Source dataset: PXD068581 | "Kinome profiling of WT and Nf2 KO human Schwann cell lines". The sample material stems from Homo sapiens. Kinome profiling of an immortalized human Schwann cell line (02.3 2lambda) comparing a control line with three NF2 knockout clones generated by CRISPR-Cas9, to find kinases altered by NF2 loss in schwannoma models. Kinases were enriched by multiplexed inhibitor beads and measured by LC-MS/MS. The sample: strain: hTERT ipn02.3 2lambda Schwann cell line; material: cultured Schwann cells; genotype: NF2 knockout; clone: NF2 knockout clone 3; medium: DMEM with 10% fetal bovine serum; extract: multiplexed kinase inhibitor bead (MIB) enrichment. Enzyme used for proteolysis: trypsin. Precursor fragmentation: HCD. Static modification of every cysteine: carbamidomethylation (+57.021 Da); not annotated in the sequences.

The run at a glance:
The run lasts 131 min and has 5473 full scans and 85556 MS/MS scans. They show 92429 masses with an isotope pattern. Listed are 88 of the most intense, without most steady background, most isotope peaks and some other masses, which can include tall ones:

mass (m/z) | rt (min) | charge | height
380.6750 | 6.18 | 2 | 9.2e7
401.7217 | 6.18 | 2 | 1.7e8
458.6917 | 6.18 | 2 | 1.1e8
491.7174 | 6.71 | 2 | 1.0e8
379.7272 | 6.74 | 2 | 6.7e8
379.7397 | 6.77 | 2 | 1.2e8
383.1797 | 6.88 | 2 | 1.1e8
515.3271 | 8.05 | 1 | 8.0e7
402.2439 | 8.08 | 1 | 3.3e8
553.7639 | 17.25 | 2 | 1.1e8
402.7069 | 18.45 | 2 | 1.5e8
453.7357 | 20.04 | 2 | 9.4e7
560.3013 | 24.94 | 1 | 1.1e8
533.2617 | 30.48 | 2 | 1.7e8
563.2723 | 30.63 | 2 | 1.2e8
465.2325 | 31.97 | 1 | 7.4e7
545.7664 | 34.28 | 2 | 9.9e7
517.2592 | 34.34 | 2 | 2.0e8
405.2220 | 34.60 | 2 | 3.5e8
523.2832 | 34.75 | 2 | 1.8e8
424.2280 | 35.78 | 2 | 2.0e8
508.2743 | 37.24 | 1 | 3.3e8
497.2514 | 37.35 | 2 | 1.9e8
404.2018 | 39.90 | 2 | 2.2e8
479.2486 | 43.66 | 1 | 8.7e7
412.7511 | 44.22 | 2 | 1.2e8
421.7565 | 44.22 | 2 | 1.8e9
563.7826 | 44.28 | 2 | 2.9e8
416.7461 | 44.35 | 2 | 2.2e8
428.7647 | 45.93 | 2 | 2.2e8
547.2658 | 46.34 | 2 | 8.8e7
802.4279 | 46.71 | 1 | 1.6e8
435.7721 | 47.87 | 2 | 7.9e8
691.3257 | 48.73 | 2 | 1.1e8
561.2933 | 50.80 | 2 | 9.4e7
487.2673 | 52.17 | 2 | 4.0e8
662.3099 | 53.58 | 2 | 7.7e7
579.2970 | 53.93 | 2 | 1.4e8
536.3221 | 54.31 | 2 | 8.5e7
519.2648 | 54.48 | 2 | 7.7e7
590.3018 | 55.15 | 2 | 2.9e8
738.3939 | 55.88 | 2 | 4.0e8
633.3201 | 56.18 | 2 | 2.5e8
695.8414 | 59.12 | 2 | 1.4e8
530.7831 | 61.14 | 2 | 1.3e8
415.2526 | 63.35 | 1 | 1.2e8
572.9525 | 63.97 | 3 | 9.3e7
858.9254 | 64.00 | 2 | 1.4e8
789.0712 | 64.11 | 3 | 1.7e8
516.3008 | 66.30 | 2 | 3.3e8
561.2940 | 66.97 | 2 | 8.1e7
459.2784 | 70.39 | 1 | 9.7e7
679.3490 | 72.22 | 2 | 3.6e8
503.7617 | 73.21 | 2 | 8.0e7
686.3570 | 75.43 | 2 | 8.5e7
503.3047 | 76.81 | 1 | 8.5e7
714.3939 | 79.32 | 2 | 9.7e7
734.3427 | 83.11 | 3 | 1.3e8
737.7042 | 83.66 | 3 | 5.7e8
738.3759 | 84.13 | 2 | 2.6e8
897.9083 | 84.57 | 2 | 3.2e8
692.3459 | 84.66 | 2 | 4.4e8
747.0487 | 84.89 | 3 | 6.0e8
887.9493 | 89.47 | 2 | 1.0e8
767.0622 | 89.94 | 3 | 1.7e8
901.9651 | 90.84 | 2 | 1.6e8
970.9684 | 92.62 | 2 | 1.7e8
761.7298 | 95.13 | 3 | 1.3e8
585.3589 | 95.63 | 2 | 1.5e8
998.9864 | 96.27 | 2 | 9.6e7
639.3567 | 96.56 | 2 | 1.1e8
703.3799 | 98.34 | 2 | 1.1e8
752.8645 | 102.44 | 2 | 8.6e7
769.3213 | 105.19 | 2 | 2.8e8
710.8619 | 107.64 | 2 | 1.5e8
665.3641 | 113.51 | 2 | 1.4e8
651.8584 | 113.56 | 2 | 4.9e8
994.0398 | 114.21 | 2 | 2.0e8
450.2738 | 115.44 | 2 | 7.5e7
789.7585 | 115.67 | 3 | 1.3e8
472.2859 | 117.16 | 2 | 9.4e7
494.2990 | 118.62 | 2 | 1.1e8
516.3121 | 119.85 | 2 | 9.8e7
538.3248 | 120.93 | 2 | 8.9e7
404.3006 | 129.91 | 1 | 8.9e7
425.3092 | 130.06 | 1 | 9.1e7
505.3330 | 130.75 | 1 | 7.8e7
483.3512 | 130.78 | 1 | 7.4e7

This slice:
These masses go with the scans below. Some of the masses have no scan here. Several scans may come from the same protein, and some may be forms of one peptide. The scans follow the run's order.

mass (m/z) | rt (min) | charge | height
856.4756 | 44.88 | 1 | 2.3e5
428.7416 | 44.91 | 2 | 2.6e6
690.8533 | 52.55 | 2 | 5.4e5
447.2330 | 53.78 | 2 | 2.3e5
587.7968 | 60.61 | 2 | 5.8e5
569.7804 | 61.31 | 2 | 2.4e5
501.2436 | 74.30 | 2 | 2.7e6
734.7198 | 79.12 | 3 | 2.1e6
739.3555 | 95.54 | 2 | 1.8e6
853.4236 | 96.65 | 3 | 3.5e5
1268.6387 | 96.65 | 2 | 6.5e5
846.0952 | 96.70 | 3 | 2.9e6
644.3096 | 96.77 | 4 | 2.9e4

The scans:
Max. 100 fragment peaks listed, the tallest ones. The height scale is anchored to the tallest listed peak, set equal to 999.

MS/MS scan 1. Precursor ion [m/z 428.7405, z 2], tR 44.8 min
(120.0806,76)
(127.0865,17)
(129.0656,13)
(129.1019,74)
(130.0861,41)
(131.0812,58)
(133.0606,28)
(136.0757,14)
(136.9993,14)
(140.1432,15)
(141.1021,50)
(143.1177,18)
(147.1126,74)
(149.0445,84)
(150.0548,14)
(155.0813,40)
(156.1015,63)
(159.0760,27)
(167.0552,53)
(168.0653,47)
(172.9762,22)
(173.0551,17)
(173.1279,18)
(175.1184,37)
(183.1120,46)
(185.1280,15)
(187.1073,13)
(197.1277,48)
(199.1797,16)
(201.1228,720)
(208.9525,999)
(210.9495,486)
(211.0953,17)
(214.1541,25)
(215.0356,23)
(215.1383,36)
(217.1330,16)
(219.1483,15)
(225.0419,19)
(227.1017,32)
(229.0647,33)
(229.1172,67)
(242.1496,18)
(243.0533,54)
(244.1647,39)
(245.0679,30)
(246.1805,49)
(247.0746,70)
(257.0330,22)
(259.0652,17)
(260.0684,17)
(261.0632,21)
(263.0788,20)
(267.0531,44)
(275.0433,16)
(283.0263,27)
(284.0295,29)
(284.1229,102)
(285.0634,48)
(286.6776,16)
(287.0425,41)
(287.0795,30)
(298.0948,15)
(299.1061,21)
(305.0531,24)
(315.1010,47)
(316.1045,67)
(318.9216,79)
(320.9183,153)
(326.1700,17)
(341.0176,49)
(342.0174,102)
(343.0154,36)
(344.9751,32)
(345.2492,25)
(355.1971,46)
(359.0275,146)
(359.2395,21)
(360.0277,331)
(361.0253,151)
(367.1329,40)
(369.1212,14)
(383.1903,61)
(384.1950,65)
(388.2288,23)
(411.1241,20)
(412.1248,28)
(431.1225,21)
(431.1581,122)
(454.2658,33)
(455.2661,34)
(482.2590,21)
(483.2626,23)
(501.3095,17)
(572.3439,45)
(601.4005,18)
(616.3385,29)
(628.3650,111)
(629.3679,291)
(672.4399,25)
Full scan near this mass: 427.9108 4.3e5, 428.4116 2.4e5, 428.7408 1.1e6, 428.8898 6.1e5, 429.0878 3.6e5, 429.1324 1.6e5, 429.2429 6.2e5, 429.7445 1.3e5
Best match: DIGPEVVK (confidence 0.95)
Marked peaks:
ion	m/z
y(1)-H2O	129.1019
y(1)-NH3	130.0861
y(1)	147.1126
a(2)	201.1228
b(2)	229.1172
y(2)	246.1805
y(3)	345.2492
a(4)	355.1971
b(4)	383.1903
y(6)	628.3650

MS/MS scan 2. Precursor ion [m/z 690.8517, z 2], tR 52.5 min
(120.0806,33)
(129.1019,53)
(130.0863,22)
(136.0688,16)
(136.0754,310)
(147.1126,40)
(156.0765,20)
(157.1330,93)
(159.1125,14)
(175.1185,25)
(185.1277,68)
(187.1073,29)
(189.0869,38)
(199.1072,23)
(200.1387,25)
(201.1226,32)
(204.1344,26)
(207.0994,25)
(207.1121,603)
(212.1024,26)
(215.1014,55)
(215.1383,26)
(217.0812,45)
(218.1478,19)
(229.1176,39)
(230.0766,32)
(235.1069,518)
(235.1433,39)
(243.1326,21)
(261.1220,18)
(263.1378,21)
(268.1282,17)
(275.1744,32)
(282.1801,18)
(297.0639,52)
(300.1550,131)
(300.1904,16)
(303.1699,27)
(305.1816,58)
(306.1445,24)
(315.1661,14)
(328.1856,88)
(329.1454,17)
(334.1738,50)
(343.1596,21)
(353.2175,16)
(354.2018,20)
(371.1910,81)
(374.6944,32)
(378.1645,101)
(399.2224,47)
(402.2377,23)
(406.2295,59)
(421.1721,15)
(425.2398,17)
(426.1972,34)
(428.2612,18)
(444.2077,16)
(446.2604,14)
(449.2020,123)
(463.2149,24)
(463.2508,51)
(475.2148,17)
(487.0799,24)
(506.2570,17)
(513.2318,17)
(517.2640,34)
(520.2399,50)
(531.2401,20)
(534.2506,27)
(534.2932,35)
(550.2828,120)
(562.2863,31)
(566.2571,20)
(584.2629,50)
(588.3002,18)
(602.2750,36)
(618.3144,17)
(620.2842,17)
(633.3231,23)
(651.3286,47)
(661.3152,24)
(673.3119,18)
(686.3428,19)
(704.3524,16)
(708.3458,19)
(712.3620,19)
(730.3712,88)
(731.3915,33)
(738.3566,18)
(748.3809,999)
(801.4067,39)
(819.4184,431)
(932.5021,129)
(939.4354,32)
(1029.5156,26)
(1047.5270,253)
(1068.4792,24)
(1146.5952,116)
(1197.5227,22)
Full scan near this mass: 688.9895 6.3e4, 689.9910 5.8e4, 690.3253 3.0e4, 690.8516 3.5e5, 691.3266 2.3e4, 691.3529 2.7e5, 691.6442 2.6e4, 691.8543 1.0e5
Best match: AYVDLAPTSGTSAK (confidence 0.99)
Marked peaks:
ion	m/z
y(1)-H2O	129.1019
y(1)-NH3	130.0863
immonium Y	136.0754
y(1)	147.1126
internal-LA-CO	157.1330
internal-LA	185.1277
internal-VD-CO	187.1073
internal-TS	189.0869
internal-PT	199.1072
y(2)-H2O	200.1387
y(2)-NH3	201.1226
a(2)	207.1121
internal-VD	215.1014
y(2)	218.1478
internal-DL	229.1176
b(2)	235.1069
internal-YV-CO	235.1433
internal-YV	263.1378
internal-LAP	282.1801
internal-DLA	300.1550
y(3)	305.1816
internal-VDL	328.1856
b(3)	334.1738
internal-PTSG	343.1596
y(8)^2	374.6944
internal-YVD	378.1645
internal-VDLA	399.2224
y(4)	406.2295
internal-PTSGT	444.2077
b(4)	449.2020
y(5)	463.2508
internal-PTSGTS	531.2401
a(5)	534.2932
y(6)	550.2828
b(5)	562.2863
b(6)	633.3231
y(7)	651.3286
b(7)-H2O	712.3620
b(7)	730.3712
y(8)	748.3809
y(9)-H2O	801.4067
y(9)	819.4184
y(10)	932.5021
y(11)-H2O	1029.5156
y(11)	1047.5270
y(12)	1146.5952

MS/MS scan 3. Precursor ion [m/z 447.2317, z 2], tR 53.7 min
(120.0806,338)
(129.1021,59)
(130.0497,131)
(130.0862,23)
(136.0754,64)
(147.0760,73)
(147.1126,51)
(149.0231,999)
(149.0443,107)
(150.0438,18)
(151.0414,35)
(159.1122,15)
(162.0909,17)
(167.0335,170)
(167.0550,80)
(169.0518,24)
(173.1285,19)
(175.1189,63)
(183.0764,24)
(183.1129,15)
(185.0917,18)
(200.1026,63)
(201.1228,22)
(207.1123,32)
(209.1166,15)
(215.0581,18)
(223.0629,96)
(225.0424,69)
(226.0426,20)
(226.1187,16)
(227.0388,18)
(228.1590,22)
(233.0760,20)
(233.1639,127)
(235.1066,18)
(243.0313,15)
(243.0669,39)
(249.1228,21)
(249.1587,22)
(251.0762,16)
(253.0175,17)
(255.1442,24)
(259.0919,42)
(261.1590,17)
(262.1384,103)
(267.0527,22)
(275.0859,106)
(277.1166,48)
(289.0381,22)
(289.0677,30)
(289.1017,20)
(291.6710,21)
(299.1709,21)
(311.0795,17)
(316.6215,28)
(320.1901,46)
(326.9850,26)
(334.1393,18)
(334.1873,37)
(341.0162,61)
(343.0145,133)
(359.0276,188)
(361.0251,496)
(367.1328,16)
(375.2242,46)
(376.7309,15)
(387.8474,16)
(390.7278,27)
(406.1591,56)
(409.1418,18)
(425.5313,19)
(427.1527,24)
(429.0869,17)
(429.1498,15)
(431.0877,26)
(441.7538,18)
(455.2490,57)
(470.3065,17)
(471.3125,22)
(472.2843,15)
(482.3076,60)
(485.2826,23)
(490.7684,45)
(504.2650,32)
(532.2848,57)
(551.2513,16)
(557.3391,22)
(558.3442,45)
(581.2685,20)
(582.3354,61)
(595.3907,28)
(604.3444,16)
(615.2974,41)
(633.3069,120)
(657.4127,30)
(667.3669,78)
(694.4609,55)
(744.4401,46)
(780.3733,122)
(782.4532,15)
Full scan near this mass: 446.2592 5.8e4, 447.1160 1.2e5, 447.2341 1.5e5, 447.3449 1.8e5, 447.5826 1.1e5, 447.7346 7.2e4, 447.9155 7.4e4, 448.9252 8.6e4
Best match: EFELLDK (confidence 0.85); else another sequence or form (confidence 0.15)
Marked peaks:
ion	m/z
immonium F	120.0806
y(1)-H2O	129.1021
y(1)-NH3	130.0862
y(1)	147.1126
a(2)	249.1228
y(2)	262.1384
b(2)	277.1166
y(3)	375.2242
b(3)	406.1591

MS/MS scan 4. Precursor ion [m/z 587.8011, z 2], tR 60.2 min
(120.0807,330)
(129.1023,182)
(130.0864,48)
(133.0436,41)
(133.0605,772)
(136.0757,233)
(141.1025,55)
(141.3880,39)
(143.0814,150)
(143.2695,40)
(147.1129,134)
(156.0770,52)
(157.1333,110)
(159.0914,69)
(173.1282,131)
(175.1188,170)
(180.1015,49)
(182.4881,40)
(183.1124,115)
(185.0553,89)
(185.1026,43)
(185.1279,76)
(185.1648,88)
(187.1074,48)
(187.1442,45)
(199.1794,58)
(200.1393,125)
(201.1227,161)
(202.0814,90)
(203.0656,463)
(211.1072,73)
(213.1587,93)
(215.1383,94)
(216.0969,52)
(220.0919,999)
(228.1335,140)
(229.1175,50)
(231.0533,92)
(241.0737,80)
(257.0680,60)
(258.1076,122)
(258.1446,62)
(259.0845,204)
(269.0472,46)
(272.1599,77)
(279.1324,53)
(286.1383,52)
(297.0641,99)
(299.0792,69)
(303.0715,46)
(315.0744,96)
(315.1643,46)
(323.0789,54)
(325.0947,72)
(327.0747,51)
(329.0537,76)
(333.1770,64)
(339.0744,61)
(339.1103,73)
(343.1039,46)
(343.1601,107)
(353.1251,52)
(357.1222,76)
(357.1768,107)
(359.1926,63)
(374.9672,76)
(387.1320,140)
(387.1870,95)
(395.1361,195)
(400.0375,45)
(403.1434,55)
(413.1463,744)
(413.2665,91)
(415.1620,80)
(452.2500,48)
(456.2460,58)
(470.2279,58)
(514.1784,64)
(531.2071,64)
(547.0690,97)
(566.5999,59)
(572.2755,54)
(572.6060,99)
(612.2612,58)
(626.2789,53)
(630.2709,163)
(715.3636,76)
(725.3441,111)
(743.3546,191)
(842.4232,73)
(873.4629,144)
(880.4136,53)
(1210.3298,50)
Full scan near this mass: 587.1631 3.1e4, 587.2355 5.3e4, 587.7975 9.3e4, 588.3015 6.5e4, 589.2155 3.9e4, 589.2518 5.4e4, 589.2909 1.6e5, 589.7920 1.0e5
Best match: VQETGDIVISN (confidence 0.99)
Marked peaks:
ion	m/z
y(1)	133.0605
a(2)	200.1393
y(2)-H2O	202.0814
y(2)-NH3	203.0656
b(2)-NH3	211.1072
y(2)	220.0919
b(2)	228.1335
internal-GDI	286.1383
y(3)-H2O	315.1643
y(3)	333.1770
b(3)	357.1768
internal-TGDI	387.1870
internal-ETGD	403.1434
b(6)-H2O	612.2612
b(6)	630.2709
a(7)	715.3636
b(7)-H2O	725.3441
b(7)	743.3546
b(8)	842.4232

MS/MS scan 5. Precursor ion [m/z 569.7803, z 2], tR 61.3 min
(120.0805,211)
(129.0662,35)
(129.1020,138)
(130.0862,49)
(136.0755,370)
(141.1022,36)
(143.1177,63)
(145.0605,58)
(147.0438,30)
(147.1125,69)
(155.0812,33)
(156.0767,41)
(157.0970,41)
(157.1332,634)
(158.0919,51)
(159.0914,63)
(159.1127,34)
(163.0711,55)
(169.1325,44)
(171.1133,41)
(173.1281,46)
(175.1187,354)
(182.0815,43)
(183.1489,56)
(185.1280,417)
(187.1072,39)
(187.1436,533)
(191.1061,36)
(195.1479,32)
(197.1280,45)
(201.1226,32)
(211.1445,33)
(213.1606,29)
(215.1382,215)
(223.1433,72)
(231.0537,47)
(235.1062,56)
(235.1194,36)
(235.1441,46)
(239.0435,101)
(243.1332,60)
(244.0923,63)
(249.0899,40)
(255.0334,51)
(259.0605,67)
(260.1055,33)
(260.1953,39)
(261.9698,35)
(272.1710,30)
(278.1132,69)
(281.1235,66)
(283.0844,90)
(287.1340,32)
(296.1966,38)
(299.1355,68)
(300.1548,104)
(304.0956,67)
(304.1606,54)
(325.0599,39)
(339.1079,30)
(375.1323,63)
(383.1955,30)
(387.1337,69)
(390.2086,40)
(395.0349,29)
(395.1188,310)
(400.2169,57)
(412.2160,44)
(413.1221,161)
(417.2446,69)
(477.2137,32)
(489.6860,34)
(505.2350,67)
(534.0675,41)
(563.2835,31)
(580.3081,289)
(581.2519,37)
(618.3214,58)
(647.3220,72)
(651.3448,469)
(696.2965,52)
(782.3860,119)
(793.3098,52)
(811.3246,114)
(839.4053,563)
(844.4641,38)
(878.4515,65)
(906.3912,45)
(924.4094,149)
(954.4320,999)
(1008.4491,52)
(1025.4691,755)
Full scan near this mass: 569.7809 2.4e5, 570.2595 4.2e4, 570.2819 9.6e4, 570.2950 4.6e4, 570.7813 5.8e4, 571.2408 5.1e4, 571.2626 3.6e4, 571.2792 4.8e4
Best match: IADSDYLWR (confidence 0.80); else another sequence or form (confidence 0.20)
Marked peaks:
ion	m/z
immonium Y	136.0755
a(2)	157.1332
y(1)-NH3	158.0919
immonium W	159.0914
y(1)	175.1187
b(2)	185.1280
b(3)	300.1548
y(6)	839.4053
y(7)	954.4320
y(8)-NH3	1008.4491
y(8)	1025.4691

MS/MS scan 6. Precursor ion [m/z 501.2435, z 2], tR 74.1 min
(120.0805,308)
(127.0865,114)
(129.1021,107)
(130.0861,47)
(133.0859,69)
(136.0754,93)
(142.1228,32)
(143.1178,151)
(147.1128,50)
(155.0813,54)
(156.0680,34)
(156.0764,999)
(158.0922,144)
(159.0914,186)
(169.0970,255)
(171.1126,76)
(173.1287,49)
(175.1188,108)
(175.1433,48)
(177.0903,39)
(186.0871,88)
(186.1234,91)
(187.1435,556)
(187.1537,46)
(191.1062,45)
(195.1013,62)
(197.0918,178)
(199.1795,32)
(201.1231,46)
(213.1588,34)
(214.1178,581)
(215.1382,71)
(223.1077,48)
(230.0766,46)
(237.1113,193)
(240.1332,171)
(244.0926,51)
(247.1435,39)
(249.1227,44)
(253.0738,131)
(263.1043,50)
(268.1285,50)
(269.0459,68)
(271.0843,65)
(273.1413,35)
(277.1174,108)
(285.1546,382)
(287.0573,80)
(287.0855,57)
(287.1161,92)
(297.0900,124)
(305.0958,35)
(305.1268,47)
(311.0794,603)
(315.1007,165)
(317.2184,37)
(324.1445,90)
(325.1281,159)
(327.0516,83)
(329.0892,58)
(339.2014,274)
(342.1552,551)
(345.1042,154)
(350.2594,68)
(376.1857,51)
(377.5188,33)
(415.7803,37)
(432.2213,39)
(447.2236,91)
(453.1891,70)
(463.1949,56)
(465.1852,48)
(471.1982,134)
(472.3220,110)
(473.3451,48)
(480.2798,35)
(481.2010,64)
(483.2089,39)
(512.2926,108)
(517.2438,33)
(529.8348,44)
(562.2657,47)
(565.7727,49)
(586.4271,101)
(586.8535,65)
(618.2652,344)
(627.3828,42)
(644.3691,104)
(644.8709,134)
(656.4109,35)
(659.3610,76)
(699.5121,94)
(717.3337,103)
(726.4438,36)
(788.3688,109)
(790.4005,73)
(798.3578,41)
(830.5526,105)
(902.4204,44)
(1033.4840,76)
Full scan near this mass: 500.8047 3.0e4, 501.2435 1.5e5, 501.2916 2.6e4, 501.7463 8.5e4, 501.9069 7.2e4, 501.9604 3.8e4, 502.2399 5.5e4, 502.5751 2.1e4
Best match: VNAVFEWH (confidence 0.99)
Marked peaks:
ion	m/z
immonium F	120.0805
y(1)	156.0764
immonium W	159.0914
a(2)	186.1234
b(2)-NH3	197.0918
b(2)	214.1178
b(3)-NH3	268.1285
b(3)	285.1546
y(2)-H2O	324.1445
y(2)	342.1552
internal-VFE	376.1857
internal-NAVF	432.2213
internal-AVFE	447.2236
y(3)-H2O	453.1891
internal-FEW	463.1949
y(3)	471.1982
internal-VFEW	562.2657
y(4)	618.2652
y(5)	717.3337
y(6)	788.3688
y(7)	902.4204

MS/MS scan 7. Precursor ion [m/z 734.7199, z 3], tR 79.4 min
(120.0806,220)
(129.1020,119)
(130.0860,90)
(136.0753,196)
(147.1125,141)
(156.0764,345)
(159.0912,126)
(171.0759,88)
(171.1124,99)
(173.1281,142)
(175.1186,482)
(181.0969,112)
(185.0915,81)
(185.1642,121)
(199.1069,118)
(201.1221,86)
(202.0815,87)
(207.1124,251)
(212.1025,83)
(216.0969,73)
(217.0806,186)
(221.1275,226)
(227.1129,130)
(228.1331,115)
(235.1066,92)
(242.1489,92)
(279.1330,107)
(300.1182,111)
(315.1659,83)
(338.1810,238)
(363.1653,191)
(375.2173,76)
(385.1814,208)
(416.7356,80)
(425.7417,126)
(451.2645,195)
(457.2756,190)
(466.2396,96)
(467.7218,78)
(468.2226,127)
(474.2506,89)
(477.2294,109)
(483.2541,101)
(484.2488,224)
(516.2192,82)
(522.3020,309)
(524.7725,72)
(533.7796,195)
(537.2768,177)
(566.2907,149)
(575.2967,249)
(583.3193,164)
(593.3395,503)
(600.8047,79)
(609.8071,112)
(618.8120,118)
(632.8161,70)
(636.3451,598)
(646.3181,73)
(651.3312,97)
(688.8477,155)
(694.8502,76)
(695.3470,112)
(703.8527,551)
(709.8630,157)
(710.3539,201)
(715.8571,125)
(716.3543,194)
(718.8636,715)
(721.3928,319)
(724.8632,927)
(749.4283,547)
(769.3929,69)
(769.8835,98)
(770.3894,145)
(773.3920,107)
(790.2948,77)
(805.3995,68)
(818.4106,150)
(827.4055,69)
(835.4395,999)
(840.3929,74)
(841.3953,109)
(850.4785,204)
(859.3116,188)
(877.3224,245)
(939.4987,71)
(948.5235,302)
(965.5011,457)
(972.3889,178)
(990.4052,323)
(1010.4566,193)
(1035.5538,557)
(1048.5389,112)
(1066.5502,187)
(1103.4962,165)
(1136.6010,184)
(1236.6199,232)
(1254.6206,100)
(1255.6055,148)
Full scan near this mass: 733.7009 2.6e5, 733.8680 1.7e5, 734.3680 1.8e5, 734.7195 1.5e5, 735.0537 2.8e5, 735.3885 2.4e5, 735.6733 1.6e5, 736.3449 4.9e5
Best match: RPPDAVLTDTTSLNQAALYR (confidence 0.99)
Marked peaks:
ion	m/z
immonium Y	136.0753
internal-AV	171.1124
internal-SL-CO	173.1281
y(1)	175.1186
internal-SL	201.1221
internal-TD	217.0806
internal-LN	228.1331
internal-SLN	315.1659
y(2)	338.1810
b(7)^2	375.2173
internal-NQAA	385.1814
b(8)-H2O^2	416.7356
b(8)^2	425.7417
y(3)	451.2645
b(4)	466.2396
b(9)-H2O^2	474.2506
b(9)^2	483.2541
y(4)	522.3020
b(10)-H2O^2	524.7725
b(10)^2	533.7796
b(5)	537.2768
b(11)-H2O^2	575.2967
y(5)	593.3395
b(12)-H2O^2	618.8120
b(6)	636.3451
y(6)	721.3928
b(7)	749.4283
y(7)-NH3	818.4106
y(7)	835.4395
b(8)	850.4785
y(8)	948.5235
b(9)	965.5011
y(9)	1035.5538
b(10)-H2O	1048.5389
b(10)	1066.5502
y(10)	1136.6010
b(12)-H2O	1236.6199
b(12)	1254.6206

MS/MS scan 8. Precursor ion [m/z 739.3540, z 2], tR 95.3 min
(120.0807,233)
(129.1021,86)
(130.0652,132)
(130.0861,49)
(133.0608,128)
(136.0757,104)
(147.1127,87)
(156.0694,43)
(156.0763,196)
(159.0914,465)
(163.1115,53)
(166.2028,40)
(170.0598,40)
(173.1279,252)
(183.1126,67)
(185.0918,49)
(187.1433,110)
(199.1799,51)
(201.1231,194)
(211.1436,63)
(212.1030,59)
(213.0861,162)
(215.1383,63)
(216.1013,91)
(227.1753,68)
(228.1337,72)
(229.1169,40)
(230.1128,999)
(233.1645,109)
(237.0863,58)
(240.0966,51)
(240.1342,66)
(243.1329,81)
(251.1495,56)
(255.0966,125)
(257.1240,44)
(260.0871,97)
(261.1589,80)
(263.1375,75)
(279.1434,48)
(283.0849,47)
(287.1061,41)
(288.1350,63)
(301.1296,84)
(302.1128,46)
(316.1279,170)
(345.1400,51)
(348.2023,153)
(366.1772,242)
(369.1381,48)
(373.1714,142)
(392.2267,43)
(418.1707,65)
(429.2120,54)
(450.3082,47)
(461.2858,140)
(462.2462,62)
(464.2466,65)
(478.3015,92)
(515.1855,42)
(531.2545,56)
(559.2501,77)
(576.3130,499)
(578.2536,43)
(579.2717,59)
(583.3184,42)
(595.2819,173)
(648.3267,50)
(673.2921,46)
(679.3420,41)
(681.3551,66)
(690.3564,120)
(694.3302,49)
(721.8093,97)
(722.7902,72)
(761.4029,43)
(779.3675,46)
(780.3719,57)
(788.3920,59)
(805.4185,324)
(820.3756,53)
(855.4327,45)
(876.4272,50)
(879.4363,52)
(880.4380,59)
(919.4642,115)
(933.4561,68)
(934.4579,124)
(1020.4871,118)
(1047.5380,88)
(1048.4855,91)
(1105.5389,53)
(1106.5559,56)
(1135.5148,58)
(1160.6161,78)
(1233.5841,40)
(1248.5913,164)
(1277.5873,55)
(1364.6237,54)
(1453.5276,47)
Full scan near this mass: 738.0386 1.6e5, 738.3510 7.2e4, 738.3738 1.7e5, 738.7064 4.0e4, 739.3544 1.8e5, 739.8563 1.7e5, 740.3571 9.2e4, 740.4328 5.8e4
Best match: LSGDWNPLHIDPN (confidence 0.99)
Marked peaks:
ion	m/z
y(1)	133.0608
immonium W	159.0914
a(2)	173.1279
b(2)-H2O	183.1126
b(2)	201.1231
y(2)-H2O	212.1030
y(2)-NH3	213.0861
y(2)	230.1128
b(3)-H2O	240.1342
internal-SGD	260.0871
y(3)	345.1400
internal-PLH	348.2023
internal-HID	366.1772
b(4)	373.1714
internal-PLHI	461.2858
internal-NPLH	462.2462
a(5)	531.2545
b(5)	559.2501
internal-PLHID	576.3130
y(5)-NH3	578.2536
y(5)	595.2819
b(6)	673.2921
y(6)-H2O	690.3564
y(7)-NH3	788.3920
y(7)	805.4185
y(8)	919.4642
b(9)	1020.4871
y(9)	1105.5389
b(11)	1248.5913
y(11)	1277.5873
y(12)	1364.6237

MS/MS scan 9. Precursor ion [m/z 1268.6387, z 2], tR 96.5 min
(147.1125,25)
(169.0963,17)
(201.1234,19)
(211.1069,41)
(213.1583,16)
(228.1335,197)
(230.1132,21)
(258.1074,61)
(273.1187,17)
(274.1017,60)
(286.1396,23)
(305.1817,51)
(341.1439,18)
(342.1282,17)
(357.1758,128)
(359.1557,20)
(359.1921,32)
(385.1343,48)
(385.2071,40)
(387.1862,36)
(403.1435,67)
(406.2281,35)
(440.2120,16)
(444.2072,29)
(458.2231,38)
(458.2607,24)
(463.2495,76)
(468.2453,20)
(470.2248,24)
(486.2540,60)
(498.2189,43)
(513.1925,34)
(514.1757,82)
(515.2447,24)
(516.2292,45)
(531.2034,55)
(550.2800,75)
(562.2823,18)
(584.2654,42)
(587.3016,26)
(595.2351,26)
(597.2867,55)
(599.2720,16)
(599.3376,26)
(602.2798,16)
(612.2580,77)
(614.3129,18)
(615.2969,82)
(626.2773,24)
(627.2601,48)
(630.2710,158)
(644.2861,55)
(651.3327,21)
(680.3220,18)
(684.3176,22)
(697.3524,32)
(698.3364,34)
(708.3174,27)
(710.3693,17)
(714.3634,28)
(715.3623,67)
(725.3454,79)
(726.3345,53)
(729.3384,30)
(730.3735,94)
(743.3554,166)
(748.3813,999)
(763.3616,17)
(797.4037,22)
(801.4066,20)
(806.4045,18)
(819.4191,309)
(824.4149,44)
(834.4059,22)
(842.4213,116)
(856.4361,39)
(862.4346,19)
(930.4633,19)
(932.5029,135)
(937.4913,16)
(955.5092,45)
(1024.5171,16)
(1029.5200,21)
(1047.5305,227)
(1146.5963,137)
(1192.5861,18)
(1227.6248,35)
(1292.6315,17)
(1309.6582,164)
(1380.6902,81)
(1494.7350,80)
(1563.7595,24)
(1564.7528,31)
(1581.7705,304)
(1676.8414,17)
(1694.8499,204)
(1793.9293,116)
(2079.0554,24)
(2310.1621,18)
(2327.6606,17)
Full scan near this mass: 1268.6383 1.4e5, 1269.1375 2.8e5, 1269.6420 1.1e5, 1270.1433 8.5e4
Against scan 2, the neutral mass is about 1155.57 Da heavier. Shared peaks include scan 2's y(5), y(6), y(7), y(8), y(9), y(10), y(11) and y(12).
Best match: VQETGDIVISNAYVDLAPTSGTSAK (confidence 0.99)
Marked peaks:
ion	m/z
y(1)	147.1125
internal-AP	169.0963
y(2)-NH3	201.1234
b(2)-NH3	211.1069
internal-IV	213.1583
b(2)	228.1335
internal-QE-CO	230.1132
internal-QE	258.1074
internal-SNA	273.1187
internal-TGD	274.1017
internal-GDI	286.1396
y(3)	305.1817
internal-QET-H2O	341.1439
b(3)	357.1758
internal-QET	359.1557
internal-GDIV	385.2071
internal-TGDI	387.1862
internal-ETGD	403.1435
y(4)	406.2281
b(4)-H2O	440.2120
internal-PTSGT	444.2072
b(4)	458.2231
y(5)	463.2495
b(5)-NH3	498.2189
b(5)	515.2447
y(6)	550.2800
a(6)	602.2798
b(6)-H2O	612.2580
b(6)	630.2710
y(7)	651.3327
a(7)	715.3623
b(7)-H2O	725.3454
b(7)-NH3	726.3345
y(8)-H2O	730.3735
b(7)	743.3554
y(8)	748.3813
y(9)-H2O	801.4066
y(9)	819.4191
b(8)-H2O	824.4149
b(8)	842.4213
y(10)	932.5029
b(9)-H2O	937.4913
b(9)	955.5092
y(11)-H2O	1029.5200
y(11)	1047.5305
y(12)	1146.5963
b(12)	1227.6248
y(13)-NH3	1292.6315
y(13)	1309.6582
y(14)	1380.6902
y(15)	1494.7350
y(16)-H2O	1563.7595
y(16)-NH3	1564.7528
y(16)	1581.7705
y(17)-H2O	1676.8414
y(17)	1694.8499
y(18)	1793.9293
y(21)	2079.0554

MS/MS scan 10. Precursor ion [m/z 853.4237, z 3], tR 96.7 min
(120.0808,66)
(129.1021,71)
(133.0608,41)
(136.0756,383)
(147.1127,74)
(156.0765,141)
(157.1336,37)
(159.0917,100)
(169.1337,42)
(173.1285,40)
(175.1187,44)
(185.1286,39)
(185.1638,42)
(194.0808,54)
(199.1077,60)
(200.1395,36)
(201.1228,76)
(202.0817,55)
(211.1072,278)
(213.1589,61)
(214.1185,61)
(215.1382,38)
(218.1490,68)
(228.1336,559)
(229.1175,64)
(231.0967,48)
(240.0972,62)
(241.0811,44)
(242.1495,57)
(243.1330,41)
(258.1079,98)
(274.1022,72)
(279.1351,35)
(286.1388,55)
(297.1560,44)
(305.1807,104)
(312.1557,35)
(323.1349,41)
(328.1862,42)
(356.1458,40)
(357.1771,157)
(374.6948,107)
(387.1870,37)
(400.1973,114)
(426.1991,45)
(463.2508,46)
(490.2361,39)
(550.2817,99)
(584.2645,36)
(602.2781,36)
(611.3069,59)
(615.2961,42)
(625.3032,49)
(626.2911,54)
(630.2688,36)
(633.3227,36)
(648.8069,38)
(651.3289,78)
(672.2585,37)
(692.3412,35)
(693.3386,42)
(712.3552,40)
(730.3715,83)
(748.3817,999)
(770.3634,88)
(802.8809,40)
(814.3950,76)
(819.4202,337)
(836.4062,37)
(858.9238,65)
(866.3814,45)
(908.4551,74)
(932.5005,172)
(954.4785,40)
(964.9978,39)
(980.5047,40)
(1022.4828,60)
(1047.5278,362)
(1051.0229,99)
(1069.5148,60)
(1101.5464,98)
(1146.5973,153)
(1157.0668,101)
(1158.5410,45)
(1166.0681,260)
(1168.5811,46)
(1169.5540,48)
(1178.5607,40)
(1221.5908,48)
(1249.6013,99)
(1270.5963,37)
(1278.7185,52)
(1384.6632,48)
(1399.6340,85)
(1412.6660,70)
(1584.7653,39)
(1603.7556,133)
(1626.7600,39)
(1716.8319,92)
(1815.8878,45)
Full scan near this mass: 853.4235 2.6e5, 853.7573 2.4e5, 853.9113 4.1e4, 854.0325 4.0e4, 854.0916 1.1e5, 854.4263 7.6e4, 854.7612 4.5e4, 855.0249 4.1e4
Best match: no peptide assigned

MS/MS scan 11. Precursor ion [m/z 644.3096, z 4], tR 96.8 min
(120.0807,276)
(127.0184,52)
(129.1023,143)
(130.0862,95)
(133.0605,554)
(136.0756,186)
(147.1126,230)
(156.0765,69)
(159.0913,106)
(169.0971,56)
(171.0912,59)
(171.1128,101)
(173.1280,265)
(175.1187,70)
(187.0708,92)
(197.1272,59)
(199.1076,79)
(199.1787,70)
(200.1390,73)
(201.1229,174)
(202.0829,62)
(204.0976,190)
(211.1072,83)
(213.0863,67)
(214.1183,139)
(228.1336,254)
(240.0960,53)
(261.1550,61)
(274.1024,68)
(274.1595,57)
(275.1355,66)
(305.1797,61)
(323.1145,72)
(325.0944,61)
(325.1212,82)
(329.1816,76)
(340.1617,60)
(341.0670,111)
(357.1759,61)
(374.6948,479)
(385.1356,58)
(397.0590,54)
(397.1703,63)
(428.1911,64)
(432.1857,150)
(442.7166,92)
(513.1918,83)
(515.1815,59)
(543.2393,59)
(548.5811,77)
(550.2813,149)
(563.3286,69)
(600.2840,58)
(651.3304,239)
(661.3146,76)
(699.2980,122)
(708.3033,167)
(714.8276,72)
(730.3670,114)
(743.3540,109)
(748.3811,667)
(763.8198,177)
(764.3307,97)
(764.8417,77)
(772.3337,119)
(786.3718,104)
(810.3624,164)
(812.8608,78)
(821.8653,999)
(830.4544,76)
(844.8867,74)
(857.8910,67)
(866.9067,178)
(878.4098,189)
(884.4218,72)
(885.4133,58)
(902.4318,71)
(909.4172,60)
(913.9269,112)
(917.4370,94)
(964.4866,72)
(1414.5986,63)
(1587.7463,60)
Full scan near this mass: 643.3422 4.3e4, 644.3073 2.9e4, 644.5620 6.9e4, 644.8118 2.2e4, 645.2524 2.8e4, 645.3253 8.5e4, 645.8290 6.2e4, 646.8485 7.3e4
Best match: VQETGDIVISNAYVDLAPTSGTSAK with a calcium ion in place of two protons (+37.947 Da); the site is not settled (confidence 0.40); else another sequence or form (confidence 0.60)
Marked peaks:
ion	m/z
y(1)-H2O	129.1023
y(1)-NH3	130.0862
immonium Y	136.0756
y(1)	147.1126
a(2)	200.1390
y(2)-NH3	201.1229
b(2)-NH3	211.1072
b(2)	228.1336
internal-TGD	274.1024
y(3)	305.1797
a(3)	329.1816
b(3)	357.1759
y(8)^2	374.6948
y(11)^2	543.2393
y(6)	550.2813
y(7)	651.3304
y(8)-H2O	730.3670
b(7)	743.3540
y(8)	748.3811
y(16)^2	810.3624
y(17)-H2O^2	857.8910
y(17)^2	866.9067

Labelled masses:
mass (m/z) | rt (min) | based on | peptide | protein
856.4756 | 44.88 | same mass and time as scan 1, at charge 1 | DIGPEVVK | HSD17B4
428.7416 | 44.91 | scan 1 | DIGPEVVK | HSD17B4
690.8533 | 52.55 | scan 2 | AYVDLAPTSGTSAK | HSD17B4
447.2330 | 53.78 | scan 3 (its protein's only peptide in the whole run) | EFELLDK | ERCC5 (rests on one peptide)
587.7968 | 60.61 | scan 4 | VQETGDIVISN | HSD17B4
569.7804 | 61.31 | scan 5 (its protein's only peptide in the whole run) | IADSDYLWR (uncertain) | FBXW12, if the peptide is right (rests on one peptide)
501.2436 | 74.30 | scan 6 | VNAVFEWH | HSD17B4
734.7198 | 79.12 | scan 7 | RPPDAVLTDTTSLNQAALYR | HSD17B4
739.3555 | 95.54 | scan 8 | LSGDWNPLHIDPN | HSD17B4
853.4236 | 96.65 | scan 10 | unknown | -
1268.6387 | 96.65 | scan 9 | VQETGDIVISNAYVDLAPTSGTSAK | HSD17B4
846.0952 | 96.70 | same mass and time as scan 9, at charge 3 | VQETGDIVISNAYVDLAPTSGTSAK | HSD17B4
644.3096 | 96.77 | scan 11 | VQETGDIVISNAYVDLAPTSGTSAK with a calcium ion in place of two protons (+37.947 Da) (unlocalised) (only a guess) | HSD17B4, if the peptide is right

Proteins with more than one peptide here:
- Scans 1, 2, 4, 6, 7, 8 and 9: 7 peptides of Peroxisomal multifunctional enzyme type 2 (HSD17B4, P51659). These scans cover residues 487-519, 590-614, 637-644 and 646-653 of its 736 residues. Scan 11 may belong here too.